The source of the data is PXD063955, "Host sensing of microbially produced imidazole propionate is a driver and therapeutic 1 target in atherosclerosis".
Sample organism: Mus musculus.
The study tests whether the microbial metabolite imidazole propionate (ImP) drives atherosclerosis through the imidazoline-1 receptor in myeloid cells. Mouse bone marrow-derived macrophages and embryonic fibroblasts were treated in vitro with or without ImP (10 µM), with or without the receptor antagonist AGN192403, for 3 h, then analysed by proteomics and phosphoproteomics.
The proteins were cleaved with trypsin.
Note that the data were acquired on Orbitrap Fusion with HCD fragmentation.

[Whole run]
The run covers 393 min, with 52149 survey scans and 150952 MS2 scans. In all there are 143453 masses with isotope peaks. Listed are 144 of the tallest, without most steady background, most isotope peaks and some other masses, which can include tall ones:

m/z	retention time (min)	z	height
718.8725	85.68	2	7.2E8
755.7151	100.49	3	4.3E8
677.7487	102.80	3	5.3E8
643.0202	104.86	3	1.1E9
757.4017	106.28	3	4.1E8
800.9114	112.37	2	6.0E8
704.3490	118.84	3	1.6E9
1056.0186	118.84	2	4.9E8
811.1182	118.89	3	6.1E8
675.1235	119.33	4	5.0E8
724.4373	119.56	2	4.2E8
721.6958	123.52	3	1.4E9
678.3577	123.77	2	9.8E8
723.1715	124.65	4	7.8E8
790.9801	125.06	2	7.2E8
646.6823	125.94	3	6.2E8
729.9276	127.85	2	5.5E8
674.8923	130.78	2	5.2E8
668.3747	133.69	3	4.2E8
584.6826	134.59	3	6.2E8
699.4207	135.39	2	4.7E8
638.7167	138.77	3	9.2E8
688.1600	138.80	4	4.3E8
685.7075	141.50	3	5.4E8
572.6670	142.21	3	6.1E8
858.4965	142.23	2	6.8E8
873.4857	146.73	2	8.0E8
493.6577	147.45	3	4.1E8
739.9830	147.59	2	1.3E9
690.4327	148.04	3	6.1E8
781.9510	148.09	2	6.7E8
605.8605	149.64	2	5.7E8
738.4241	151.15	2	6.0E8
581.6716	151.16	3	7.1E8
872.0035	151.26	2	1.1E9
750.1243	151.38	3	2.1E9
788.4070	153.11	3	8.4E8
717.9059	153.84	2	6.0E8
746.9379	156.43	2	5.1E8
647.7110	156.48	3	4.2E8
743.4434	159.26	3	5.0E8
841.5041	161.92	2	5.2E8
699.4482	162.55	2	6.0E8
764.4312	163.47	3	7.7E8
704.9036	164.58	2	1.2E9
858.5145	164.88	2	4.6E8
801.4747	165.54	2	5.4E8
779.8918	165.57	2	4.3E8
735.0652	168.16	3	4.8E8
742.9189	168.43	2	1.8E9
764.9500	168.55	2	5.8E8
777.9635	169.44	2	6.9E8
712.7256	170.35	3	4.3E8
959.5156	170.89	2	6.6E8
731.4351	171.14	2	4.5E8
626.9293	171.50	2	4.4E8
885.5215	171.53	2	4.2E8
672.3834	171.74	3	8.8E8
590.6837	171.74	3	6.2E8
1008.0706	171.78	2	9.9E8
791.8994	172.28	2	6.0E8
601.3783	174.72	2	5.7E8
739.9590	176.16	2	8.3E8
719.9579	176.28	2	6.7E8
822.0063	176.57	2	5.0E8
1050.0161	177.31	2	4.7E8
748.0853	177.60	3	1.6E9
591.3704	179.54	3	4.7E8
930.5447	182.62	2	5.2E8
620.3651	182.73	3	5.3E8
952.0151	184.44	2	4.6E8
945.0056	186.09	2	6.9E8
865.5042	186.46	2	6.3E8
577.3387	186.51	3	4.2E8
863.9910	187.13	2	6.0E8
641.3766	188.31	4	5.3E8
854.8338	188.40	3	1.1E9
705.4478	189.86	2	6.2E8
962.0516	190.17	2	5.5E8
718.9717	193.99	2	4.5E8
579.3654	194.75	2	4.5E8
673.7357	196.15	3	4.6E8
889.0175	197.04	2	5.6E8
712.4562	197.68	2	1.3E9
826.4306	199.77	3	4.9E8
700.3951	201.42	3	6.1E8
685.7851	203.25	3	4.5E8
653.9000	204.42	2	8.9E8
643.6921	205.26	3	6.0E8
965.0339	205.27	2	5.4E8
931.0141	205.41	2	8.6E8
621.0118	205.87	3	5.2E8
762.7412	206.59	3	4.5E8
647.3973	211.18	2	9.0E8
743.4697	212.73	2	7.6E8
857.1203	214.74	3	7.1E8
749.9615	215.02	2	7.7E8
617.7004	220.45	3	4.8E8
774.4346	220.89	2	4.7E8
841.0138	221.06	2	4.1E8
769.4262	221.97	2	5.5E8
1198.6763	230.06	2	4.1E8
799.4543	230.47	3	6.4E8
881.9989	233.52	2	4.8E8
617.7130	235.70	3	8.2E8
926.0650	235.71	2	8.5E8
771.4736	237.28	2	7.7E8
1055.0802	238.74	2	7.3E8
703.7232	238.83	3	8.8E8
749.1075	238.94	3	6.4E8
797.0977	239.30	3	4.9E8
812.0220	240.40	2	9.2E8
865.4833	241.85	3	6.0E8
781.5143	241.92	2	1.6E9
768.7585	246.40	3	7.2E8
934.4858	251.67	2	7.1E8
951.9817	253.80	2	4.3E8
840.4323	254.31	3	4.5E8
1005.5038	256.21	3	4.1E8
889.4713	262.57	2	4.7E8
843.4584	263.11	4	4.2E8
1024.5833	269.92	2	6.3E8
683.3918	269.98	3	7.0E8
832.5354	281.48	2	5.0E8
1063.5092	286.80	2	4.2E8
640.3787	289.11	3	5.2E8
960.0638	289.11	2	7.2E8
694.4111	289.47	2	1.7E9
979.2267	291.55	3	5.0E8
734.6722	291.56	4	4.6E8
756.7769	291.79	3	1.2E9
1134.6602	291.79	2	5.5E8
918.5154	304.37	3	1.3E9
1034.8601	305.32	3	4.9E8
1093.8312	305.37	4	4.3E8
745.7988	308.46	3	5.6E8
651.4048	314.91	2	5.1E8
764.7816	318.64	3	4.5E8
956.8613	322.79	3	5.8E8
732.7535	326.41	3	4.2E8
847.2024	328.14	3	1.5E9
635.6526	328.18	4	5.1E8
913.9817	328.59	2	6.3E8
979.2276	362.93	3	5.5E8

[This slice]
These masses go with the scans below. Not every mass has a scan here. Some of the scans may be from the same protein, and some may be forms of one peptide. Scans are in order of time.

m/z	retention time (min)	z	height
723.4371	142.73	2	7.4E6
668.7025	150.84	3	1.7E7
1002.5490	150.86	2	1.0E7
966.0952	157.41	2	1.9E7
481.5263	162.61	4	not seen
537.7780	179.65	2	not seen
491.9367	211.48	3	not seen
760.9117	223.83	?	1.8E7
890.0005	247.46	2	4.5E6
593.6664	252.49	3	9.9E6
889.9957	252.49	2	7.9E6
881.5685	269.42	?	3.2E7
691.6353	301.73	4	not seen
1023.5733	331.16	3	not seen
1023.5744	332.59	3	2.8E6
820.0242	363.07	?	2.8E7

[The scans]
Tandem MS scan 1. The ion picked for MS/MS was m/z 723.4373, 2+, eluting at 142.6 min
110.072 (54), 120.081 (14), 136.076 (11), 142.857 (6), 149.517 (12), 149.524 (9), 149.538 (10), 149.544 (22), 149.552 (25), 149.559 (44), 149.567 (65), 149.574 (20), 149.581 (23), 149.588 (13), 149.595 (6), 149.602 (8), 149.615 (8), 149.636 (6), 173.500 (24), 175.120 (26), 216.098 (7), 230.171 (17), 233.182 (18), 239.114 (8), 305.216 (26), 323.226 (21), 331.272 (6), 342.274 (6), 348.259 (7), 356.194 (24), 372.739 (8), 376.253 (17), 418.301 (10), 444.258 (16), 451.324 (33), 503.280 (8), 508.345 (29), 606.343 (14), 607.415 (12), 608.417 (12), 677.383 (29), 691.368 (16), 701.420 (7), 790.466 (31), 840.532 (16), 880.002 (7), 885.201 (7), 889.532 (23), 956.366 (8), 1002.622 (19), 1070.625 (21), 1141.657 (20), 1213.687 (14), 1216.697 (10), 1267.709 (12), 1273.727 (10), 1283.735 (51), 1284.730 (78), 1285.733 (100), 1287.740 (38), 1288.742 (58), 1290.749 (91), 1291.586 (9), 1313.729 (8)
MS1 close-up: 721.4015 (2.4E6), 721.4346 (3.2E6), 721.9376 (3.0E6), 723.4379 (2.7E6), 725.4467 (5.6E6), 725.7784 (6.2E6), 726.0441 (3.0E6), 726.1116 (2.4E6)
Identified fragments: 175.120 [y1], 305.216 [cleaved tag], 348.259 [a1], 356.194 [y3-NH3], 376.253 [b1], 444.258 [y4], 606.343 [b3], 677.383 [b4], 790.466 [b5], 840.532 [y8], 889.532 [b6], 1002.622 [b7], 1070.625 [y10]
Sequences that fit: {"[+304.2071]-ATQ[+0.9840]ALVLAPTR": "98%"}
Source protein: Eukaryotic initiation factor 4A-I (Eif4a1, P60843)

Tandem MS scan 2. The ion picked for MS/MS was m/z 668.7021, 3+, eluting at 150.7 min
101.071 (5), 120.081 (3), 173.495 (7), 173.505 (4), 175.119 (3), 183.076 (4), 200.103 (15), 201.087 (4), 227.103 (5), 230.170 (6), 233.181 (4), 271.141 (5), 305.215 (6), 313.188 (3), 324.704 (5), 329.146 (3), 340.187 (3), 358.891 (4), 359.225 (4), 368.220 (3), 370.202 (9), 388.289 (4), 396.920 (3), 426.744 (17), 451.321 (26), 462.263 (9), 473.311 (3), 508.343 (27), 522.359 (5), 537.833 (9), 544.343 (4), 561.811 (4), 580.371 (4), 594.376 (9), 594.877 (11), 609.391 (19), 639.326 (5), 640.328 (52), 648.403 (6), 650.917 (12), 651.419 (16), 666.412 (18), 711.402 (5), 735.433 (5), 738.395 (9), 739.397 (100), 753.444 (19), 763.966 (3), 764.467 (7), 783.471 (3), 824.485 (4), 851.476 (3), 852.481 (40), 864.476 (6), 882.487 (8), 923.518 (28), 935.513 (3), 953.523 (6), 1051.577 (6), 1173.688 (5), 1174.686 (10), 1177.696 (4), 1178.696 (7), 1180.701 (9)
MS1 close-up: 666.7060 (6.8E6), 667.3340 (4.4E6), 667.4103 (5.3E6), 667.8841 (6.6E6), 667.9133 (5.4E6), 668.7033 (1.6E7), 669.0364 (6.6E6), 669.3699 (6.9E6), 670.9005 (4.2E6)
Identified fragments: 101.071 [imm Q], 200.103 [AQ internal], 201.087 [AQ[+0.9840] internal], 271.141 [AQA internal], 305.215 [cleaved tag], 313.188 [IAQ internal], 324.704 [y4-H2O 2+], 329.146 [QAQ[+0.9840] internal], 368.220 [y5-H2O 2+], 451.321 [y1], 508.343 [y2], 609.391 [y3], 640.328 [b3], 648.403 [y4-H2O], 666.412 [y4], 711.402 [a4], 735.433 [y5-H2O], 739.397 [b4], 753.444 [y5], 824.485 [a5], 852.481 [b5], 864.476 [y6-H2O], 882.487 [y6], 923.518 [b6], 935.513 [y7-H2O], 953.523 [y7], 1051.577 [b7]
Sequences that fit: {"[+304.2071]-GYDVIAQAQ[+0.9840]SGTGK[+304.2071]": "99%"}
Source protein: Eukaryotic initiation factor 4A-I (Eif4a1, P60843) (or a close relative)

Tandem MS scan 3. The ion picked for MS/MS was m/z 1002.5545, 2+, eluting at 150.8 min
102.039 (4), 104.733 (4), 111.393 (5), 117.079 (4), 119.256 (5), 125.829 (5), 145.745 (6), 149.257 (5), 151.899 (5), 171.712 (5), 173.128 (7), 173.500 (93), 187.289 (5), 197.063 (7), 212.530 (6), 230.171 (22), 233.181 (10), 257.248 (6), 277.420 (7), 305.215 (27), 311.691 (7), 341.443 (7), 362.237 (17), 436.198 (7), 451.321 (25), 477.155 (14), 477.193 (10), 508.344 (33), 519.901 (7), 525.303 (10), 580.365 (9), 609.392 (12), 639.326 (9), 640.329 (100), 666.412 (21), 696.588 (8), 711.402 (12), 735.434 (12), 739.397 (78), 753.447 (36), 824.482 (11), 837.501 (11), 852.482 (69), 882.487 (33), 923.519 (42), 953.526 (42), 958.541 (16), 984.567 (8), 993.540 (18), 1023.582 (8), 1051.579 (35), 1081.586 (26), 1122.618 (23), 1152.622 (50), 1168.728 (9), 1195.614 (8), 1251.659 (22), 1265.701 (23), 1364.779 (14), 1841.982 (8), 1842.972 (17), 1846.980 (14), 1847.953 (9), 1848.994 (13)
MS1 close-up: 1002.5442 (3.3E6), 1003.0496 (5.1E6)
The same neutral mass as scan 2, at another charge and at about the same time. The peaks in common include scan 2's b7, y1, y2, y3, y4, y5, y6 and y7.
Identified fragments: 305.215 [cleaved tag], 362.237 [b1], 451.321 [y1], 508.344 [y2], 525.303 [b2], 609.392 [y3], 640.329 [b3], 666.412 [y4], 711.402 [a4], 735.434 [y5-H2O], 739.397 [b4], 753.447 [y5], 824.482 [a5], 852.482 [b5], 882.487 [y6], 923.519 [b6], 953.526 [y7], 993.540 [p-H2O 2+], 1023.582 [a7], 1051.579 [b7], 1081.586 [y8], 1122.618 [b8], 1152.622 [y9], 1251.659 [b9], 1265.701 [y10], 1364.779 [y11]
Sequences that fit: {"[+304.2071]-GYDVIAQAQ[+0.9840]SGTGK[+304.2071]": "99%"}
Source protein: Eukaryotic initiation factor 4A-I (Eif4a1, P60843) (or a close relative)

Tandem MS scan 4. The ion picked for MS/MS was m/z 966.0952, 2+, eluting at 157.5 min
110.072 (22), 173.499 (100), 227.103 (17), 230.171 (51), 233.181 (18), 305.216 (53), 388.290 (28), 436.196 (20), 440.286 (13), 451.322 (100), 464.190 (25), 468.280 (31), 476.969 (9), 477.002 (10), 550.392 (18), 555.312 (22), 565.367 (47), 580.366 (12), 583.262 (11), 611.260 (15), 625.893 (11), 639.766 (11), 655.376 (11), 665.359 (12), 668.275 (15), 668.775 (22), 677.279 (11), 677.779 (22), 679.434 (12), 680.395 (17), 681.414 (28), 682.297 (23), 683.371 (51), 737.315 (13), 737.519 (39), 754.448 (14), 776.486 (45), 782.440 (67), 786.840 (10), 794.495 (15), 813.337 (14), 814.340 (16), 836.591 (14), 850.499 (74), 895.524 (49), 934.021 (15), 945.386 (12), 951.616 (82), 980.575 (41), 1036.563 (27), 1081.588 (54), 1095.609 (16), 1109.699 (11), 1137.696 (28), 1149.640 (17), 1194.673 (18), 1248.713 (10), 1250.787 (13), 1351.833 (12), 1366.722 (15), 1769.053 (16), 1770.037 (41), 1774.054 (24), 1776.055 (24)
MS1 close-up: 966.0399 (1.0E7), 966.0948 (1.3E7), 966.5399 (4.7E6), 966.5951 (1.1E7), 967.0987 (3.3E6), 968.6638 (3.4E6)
Identified fragments: 305.216 [cleaved tag], 451.322 [y1], 580.366 [y2], 625.893 [b5 2+], 681.414 [y3], 737.519 [b1], 776.486 [y4-H2O], 794.495 [y4], 836.591 [b2], 951.616 [b3], 980.575 [y5], 1095.609 [y6], 1109.699 [a4], 1137.696 [b4], 1194.673 [y7], 1250.787 [b5], 1351.833 [b6]
Sequences that fit: {"[+304.2071]-K[+304.2071]VDWLTEK[+304.2071]": "99%"}
Source protein: Eukaryotic initiation factor 4A-I (Eif4a1, P60843) (or a close relative)

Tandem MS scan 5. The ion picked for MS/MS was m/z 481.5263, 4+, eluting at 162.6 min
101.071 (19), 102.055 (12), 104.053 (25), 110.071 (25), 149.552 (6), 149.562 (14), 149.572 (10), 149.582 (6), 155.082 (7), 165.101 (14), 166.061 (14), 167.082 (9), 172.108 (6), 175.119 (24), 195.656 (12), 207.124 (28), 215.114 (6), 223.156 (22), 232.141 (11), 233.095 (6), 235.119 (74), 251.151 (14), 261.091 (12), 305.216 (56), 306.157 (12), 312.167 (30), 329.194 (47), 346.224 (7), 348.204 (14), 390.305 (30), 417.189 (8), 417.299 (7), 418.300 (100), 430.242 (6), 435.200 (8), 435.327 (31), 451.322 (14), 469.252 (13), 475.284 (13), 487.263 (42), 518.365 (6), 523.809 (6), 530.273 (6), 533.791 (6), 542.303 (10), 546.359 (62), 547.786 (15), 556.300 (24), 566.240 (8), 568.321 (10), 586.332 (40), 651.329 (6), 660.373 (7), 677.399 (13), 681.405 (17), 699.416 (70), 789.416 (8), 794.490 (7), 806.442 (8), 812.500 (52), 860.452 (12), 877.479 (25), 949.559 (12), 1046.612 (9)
Identified fragments: 101.071 [imm Q], 102.055 [imm E], 104.053 [imm M], 110.071 [imm H], 155.082 [PG internal], 165.101 [y3 2+], 175.119 [y1], 207.124 [PH-CO internal], 215.114 [y2-NH3], 223.156 [HI-CO internal], 232.141 [y2], 233.095 [ME-CO internal], 235.119 [PH internal], 251.151 [HI internal], 261.091 [ME internal], 305.216 [cleaved tag], 306.157 [APH internal], 312.167 [y3-NH3], 329.194 [y3], 348.204 [PHI internal], 390.305 [a1], 418.300 [b1], 430.242 [y4], 435.200 [EAPH internal], 469.252 [y5-H2O], 475.284 [y9 2+], 487.263 [y5], 518.365 [a2], 523.809 [y10 2+], 546.359 [b2], 547.786 [b7-NH3 2+], 556.300 [b7 2+], 568.321 [y6-H2O], 586.332 [y6], 660.373 [b3-NH3], 677.399 [b3], 681.405 [y7-H2O], 699.416 [y7], 789.416 [b4-NH3], 794.490 [y8-H2O], 806.442 [b4], 812.500 [y8], 860.452 [b5-NH3], 877.479 [b5], 949.559 [y9], 1046.612 [y10]
Sequences that fit: {"[+304.2071]-LQMEAPHIIVGTPGR": "99%"}
Source protein: Eukaryotic initiation factor 4A-I (Eif4a1, P60843)

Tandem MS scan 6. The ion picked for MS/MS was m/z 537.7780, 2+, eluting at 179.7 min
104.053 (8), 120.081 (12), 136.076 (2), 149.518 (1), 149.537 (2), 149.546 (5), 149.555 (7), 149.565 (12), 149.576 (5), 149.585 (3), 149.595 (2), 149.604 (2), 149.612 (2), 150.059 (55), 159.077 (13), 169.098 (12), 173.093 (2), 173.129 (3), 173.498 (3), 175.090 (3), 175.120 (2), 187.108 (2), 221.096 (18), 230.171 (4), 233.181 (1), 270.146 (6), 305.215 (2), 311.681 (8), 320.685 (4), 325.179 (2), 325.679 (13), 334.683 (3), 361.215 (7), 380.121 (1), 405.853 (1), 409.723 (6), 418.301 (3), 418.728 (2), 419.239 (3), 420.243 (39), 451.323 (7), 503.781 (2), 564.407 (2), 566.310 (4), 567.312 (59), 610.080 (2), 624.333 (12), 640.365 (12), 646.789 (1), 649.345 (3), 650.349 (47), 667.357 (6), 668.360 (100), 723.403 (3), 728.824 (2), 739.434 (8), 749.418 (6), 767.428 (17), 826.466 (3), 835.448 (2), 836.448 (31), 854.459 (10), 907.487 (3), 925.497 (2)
Identified fragments: 104.053 [imm M], 120.081 [imm F], 150.059 [y1], 159.077 [SA internal], 169.098 [VS-H2O internal], 187.108 [VS internal], 221.096 [y2], 305.215 [cleaved tag], 420.243 [b1], 567.312 [b2], 640.365 [a3], 650.349 [b3-H2O], 668.360 [b3], 739.434 [a4], 749.418 [b4-H2O], 767.428 [b4], 826.466 [a5], 836.448 [b5-H2O], 854.459 [b5], 907.487 [b6-H2O], 925.497 [b6]
Sequences that fit: {"[+304.2071]-DFTVSAM": "99%"}
Source protein: Eukaryotic initiation factor 4A-I (Eif4a1, P60843)

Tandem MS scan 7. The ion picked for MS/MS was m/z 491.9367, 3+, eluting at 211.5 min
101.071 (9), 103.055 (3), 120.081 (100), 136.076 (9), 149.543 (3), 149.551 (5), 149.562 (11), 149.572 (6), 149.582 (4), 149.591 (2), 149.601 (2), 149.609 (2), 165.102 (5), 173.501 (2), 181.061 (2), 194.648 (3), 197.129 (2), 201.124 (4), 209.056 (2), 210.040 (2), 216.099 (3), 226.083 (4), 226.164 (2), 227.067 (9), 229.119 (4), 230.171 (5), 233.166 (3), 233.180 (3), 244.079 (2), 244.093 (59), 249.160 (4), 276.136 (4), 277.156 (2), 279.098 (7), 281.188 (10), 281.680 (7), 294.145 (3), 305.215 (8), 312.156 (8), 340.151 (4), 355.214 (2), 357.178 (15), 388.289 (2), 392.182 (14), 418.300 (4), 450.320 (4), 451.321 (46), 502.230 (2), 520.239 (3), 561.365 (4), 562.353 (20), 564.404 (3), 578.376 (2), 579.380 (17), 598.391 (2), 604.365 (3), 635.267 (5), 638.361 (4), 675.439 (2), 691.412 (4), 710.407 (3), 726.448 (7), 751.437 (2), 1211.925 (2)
Identified fragments: 101.071 [imm Q], 120.081 [imm F], 136.076 [imm Y], 201.124 [DI-CO internal], 216.099 [a2], 226.083 [b2-H2O], 226.164 [y1 2+], 227.067 [b2-NH3], 229.119 [DI internal], 244.093 [b2], 249.160 [IY-CO internal], 276.136 [FQ internal], 277.156 [IY internal], 279.098 [YD internal], 281.680 [y2-NH3 2+], 305.215 [cleaved tag], 340.151 [b3-NH3], 355.214 [y3-NH3 2+], 357.178 [b3], 392.182 [IYD internal], 451.321 [y1], 502.230 [b4-H2O], 520.239 [b4], 561.365 [y2-H2O], 562.353 [y2-NH3], 579.380 [y2], 635.267 [b5], 726.448 [y3]
Sequences that fit: {"DQIYDIFQK[+304.2071]": "99%"}
Source protein: Eukaryotic initiation factor 4A-I (Eif4a1, P60843)

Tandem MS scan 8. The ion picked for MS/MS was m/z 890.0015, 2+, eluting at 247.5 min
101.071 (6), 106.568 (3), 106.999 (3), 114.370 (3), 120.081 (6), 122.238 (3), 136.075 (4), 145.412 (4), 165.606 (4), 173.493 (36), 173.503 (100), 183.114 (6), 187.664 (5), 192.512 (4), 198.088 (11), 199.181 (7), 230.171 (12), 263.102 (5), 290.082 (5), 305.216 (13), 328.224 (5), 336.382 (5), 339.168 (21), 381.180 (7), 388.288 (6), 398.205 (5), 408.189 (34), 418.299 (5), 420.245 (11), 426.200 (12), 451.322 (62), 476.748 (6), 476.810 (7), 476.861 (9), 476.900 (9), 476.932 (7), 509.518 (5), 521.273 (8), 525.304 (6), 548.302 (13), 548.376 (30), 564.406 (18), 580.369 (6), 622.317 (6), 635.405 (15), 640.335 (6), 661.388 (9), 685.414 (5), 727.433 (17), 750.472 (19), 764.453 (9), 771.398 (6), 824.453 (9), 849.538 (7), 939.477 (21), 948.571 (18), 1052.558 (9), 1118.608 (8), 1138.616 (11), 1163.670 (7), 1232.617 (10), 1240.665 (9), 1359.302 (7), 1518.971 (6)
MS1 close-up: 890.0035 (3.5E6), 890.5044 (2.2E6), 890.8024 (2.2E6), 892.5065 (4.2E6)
Identified fragments: 101.071 [imm Q], 120.081 [imm F], 136.075 [imm Y], 305.216 [cleaved tag], 420.245 [b1], 451.322 [y1], 548.302 [b2], 580.369 [y2], 661.388 [b3], 727.433 [y3], 824.453 [b4], 939.477 [b5], 1052.558 [b6], 1118.608 [y6]
Sequences that fit: {"[+304.2071]-DQIYDIFQ[+0.9840]K[+304.2071]": "90%"}
Source protein: Eukaryotic initiation factor 4A-I (Eif4a1, P60843)

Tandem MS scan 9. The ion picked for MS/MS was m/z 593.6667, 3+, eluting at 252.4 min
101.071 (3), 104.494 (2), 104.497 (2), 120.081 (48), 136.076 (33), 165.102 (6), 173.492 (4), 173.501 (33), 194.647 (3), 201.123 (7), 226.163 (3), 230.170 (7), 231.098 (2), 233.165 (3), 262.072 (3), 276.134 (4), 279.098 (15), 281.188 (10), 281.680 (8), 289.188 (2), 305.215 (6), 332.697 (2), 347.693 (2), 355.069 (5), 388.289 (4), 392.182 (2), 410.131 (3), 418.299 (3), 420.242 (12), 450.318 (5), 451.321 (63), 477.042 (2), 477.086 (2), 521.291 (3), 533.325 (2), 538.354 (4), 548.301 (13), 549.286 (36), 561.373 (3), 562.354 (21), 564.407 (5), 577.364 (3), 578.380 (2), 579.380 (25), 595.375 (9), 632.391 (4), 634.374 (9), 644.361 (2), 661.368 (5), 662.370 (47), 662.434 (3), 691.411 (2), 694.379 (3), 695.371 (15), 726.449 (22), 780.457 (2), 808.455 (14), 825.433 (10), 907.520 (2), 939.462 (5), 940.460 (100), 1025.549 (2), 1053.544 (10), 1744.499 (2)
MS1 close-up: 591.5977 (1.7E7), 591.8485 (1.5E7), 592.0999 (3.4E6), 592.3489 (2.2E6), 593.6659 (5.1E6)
Compared with scan 7, the neutral mass is about 305.19 Da heavier. Shared peaks include that scan's y1, y1 2+, y2 and y3. Moved by the same mass: that scan's b2 to 549.286, b3 to 662.370, b4 to 825.433, b5 to 940.460.
Identified fragments: 101.071 [imm Q], 120.081 [imm F], 136.076 [imm Y], 226.163 [y1 2+], 276.134 [FQ internal], 279.098 [YD internal], 281.680 [y2-NH3 2+], 305.215 [cleaved tag], 392.182 [IYD internal], 420.242 [b1], 451.321 [y1], 521.291 [a2], 549.286 [b2], 561.373 [y2-H2O], 562.354 [y2-NH3], 579.380 [y2], 634.374 [a3], 644.361 [b3-H2O], 662.370 [b3], 726.449 [y3], 825.433 [b4], 940.460 [b5], 1025.549 [a6], 1053.544 [b6]
Sequences that fit: {"[+304.2071]-DQ[+0.9840]IYDIFQK[+304.2071]": "98%"}
Source protein: Eukaryotic initiation factor 4A-I (Eif4a1, P60843)

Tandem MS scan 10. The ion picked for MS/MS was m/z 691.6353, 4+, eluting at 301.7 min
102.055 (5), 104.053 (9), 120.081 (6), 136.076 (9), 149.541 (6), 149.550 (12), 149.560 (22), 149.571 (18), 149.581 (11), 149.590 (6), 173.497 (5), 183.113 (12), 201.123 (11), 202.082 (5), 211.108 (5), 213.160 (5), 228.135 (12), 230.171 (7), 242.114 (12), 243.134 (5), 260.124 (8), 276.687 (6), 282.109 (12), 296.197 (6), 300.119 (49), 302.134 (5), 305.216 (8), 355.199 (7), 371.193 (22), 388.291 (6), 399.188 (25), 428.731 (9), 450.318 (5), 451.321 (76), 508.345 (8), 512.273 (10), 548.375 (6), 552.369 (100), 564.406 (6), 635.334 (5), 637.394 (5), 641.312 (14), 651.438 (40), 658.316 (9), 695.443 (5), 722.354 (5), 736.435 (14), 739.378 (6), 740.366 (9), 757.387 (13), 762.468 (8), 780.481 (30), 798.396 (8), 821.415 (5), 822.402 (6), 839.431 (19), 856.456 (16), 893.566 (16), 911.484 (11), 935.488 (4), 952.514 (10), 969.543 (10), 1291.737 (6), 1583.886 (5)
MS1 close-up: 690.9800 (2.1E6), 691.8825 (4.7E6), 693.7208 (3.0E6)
Identified fragments: 102.055 [imm E], 104.053 [imm M], 183.113 [LS-H2O internal], 201.123 [LS internal], 202.082 [NS internal], 211.108 [b2-NH3], 213.160 [VL internal], 228.135 [b2], 242.114 [SAT-H2O internal], 243.134 [LE internal], 260.124 [SAT internal], 276.687 [y2 2+], 282.109 [PSD-H2O internal], 300.119 [PSD internal], 302.134 [SDV internal], 305.216 [cleaved tag], 399.188 [PSDV internal], 451.321 [y1], 512.273 [PSDVL internal], 552.369 [y2], 641.312 [PSDVLE internal], 651.438 [y3], 658.316 [b6], 739.378 [b7-H2O], 740.366 [b7-NH3], 757.387 [b7], 762.468 [y4-H2O], 780.481 [y4], 839.431 [b8-NH3], 856.456 [b8], 893.566 [y5], 952.514 [b9-NH3], 969.543 [b9], 1291.737 [y9]
Sequences that fit: {"LNSNTQVVLLSATMPSDVLEVTK[+304.2071]": "99%"}
Source protein: Eukaryotic initiation factor 4A-I (Eif4a1, P60843)

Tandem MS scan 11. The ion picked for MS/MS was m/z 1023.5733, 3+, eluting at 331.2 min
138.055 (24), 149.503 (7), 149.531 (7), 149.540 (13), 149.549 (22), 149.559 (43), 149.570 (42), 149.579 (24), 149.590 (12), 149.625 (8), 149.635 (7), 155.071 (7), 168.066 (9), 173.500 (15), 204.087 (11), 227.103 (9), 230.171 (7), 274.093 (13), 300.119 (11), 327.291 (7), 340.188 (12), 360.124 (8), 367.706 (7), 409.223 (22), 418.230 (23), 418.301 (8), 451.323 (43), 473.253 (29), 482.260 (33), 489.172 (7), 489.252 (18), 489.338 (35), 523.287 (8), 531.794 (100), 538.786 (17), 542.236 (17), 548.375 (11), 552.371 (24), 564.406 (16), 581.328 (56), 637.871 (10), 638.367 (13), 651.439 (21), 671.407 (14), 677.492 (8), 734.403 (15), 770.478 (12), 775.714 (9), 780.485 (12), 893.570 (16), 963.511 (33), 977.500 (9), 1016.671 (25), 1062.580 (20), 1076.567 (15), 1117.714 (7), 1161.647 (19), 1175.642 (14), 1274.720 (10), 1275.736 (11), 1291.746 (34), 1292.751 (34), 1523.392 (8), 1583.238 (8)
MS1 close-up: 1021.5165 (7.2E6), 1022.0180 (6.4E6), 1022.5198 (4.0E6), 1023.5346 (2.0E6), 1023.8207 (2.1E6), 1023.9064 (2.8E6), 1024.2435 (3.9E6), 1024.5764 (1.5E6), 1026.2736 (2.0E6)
Identified fragments: 300.119 [PSD internal], 418.301 [b1], 451.323 [y1], 552.371 [y2], 637.871 [y9-NH3 2+], 638.367 [y9-NH3 2+ 13C], 651.439 [y3], 734.403 [b4], 780.485 [y4], 893.570 [y5], 963.511 [b6], 1062.580 [b7], 1161.647 [b8], 1291.746 [y9], 1292.751 [y9 13C]
Sequences that fit: {"[+304.2071]-LN[+0.9840]SNTQVVLLSATMPSDVLEVTK[+304.2071]": "50%", "[+304.2071]-LNSN[+0.9840]TQVVLLSATMPSDVLEVTK[+304.2071]": "50%"}
Same sequence; the site is what is uncertain.
Source protein: Eukaryotic initiation factor 4A-I (Eif4a1, P60843)

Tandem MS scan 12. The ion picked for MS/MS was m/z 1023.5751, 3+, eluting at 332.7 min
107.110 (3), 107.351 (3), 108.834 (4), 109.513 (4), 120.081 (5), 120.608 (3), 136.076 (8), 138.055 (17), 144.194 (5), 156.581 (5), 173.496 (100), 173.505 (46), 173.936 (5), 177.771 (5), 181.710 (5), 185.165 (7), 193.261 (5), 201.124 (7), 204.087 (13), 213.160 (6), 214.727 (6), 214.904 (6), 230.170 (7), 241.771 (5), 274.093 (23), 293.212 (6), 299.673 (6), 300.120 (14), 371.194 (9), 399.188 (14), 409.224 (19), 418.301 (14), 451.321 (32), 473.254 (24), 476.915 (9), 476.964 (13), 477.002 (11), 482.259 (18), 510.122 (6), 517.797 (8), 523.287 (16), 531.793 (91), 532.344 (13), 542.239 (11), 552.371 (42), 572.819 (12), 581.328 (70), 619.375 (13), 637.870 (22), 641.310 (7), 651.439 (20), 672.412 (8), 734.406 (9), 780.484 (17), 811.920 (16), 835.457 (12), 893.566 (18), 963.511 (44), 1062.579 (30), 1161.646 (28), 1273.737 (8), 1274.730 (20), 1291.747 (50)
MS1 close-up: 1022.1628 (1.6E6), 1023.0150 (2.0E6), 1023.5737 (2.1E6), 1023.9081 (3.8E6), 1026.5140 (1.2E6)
Compared with scan 10, the neutral mass is about 305.19 Da heavier. Recurring here: scan 10's y1, y2, y3, y4, y5 and y9. Moved by the same mass: that scan's b6 to 963.511, b7 to 1062.579, b8 to 1161.646, b9 to 1274.730.
Identified fragments: 300.120 [PSD internal], 399.188 [PSDV internal], 418.301 [b1], 451.321 [y1], 532.344 [b2], 552.371 [y2], 619.375 [b3], 637.870 [y9-NH3 2+], 651.439 [y3], 734.406 [b4], 780.484 [y4], 835.457 [b5], 893.566 [y5], 963.511 [b6], 1062.579 [b7], 1161.646 [b8], 1273.737 [y9-H2O], 1274.730 [b9], 1291.747 [y9]
Sequences that fit: {"[+304.2071]-LNSN[+0.9840]TQVVLLSATMPSDVLEVTK[+304.2071]": "98%"}
Source protein: Eukaryotic initiation factor 4A-I (Eif4a1, P60843)

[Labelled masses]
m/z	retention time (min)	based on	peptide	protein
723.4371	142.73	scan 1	[+304.2071]-ATQ[+0.9840]ALVLAPTR	Eif4a1
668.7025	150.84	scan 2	[+304.2071]-GYDVIAQAQ[+0.9840]SGTGK[+304.2071]	Eif4a1 (or a close relative)
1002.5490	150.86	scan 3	[+304.2071]-GYDVIAQAQ[+0.9840]SGTGK[+304.2071]	Eif4a1 (or a close relative)
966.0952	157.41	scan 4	[+304.2071]-K[+304.2071]VDWLTEK[+304.2071]	Eif4a1 (or a close relative)
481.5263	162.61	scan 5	[+304.2071]-LQMEAPHIIVGTPGR	Eif4a1
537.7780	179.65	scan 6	[+304.2071]-DFTVSAM	Eif4a1
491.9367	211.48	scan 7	DQIYDIFQK[+304.2071]	Eif4a1
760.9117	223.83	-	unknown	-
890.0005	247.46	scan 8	[+304.2071]-DQIYDIFQ[+0.9840]K[+304.2071]	Eif4a1
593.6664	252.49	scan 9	[+304.2071]-DQ[+0.9840]IYDIFQK[+304.2071]	Eif4a1
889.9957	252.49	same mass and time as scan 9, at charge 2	[+304.2071]-DQ[+0.9840]IYDIFQK[+304.2071]	Eif4a1
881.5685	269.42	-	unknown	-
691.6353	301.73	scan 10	LNSNTQVVLLSATMPSDVLEVTK[+304.2071]	Eif4a1
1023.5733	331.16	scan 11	[+304.2071]-LN[+0.9840]SNTQVVLLSATMPSDVLEVTK[+304.2071] (site uncertain)	Eif4a1
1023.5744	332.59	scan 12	[+304.2071]-LNSN[+0.9840]TQVVLLSATMPSDVLEVTK[+304.2071]	Eif4a1
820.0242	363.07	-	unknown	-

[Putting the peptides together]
- Scans 1, 2, 3, 4, 5, 6, 7, 8, 9, 10, 11 and 12: 7 peptides of Eukaryotic initiation factor 4A-I (Eif4a1, P60843). These scans cover residues 69-82, 100-110, 147-161, 194-225, 284-291 and 296-302 of its 406 residues. 2 of the peptides could also come from a close relative.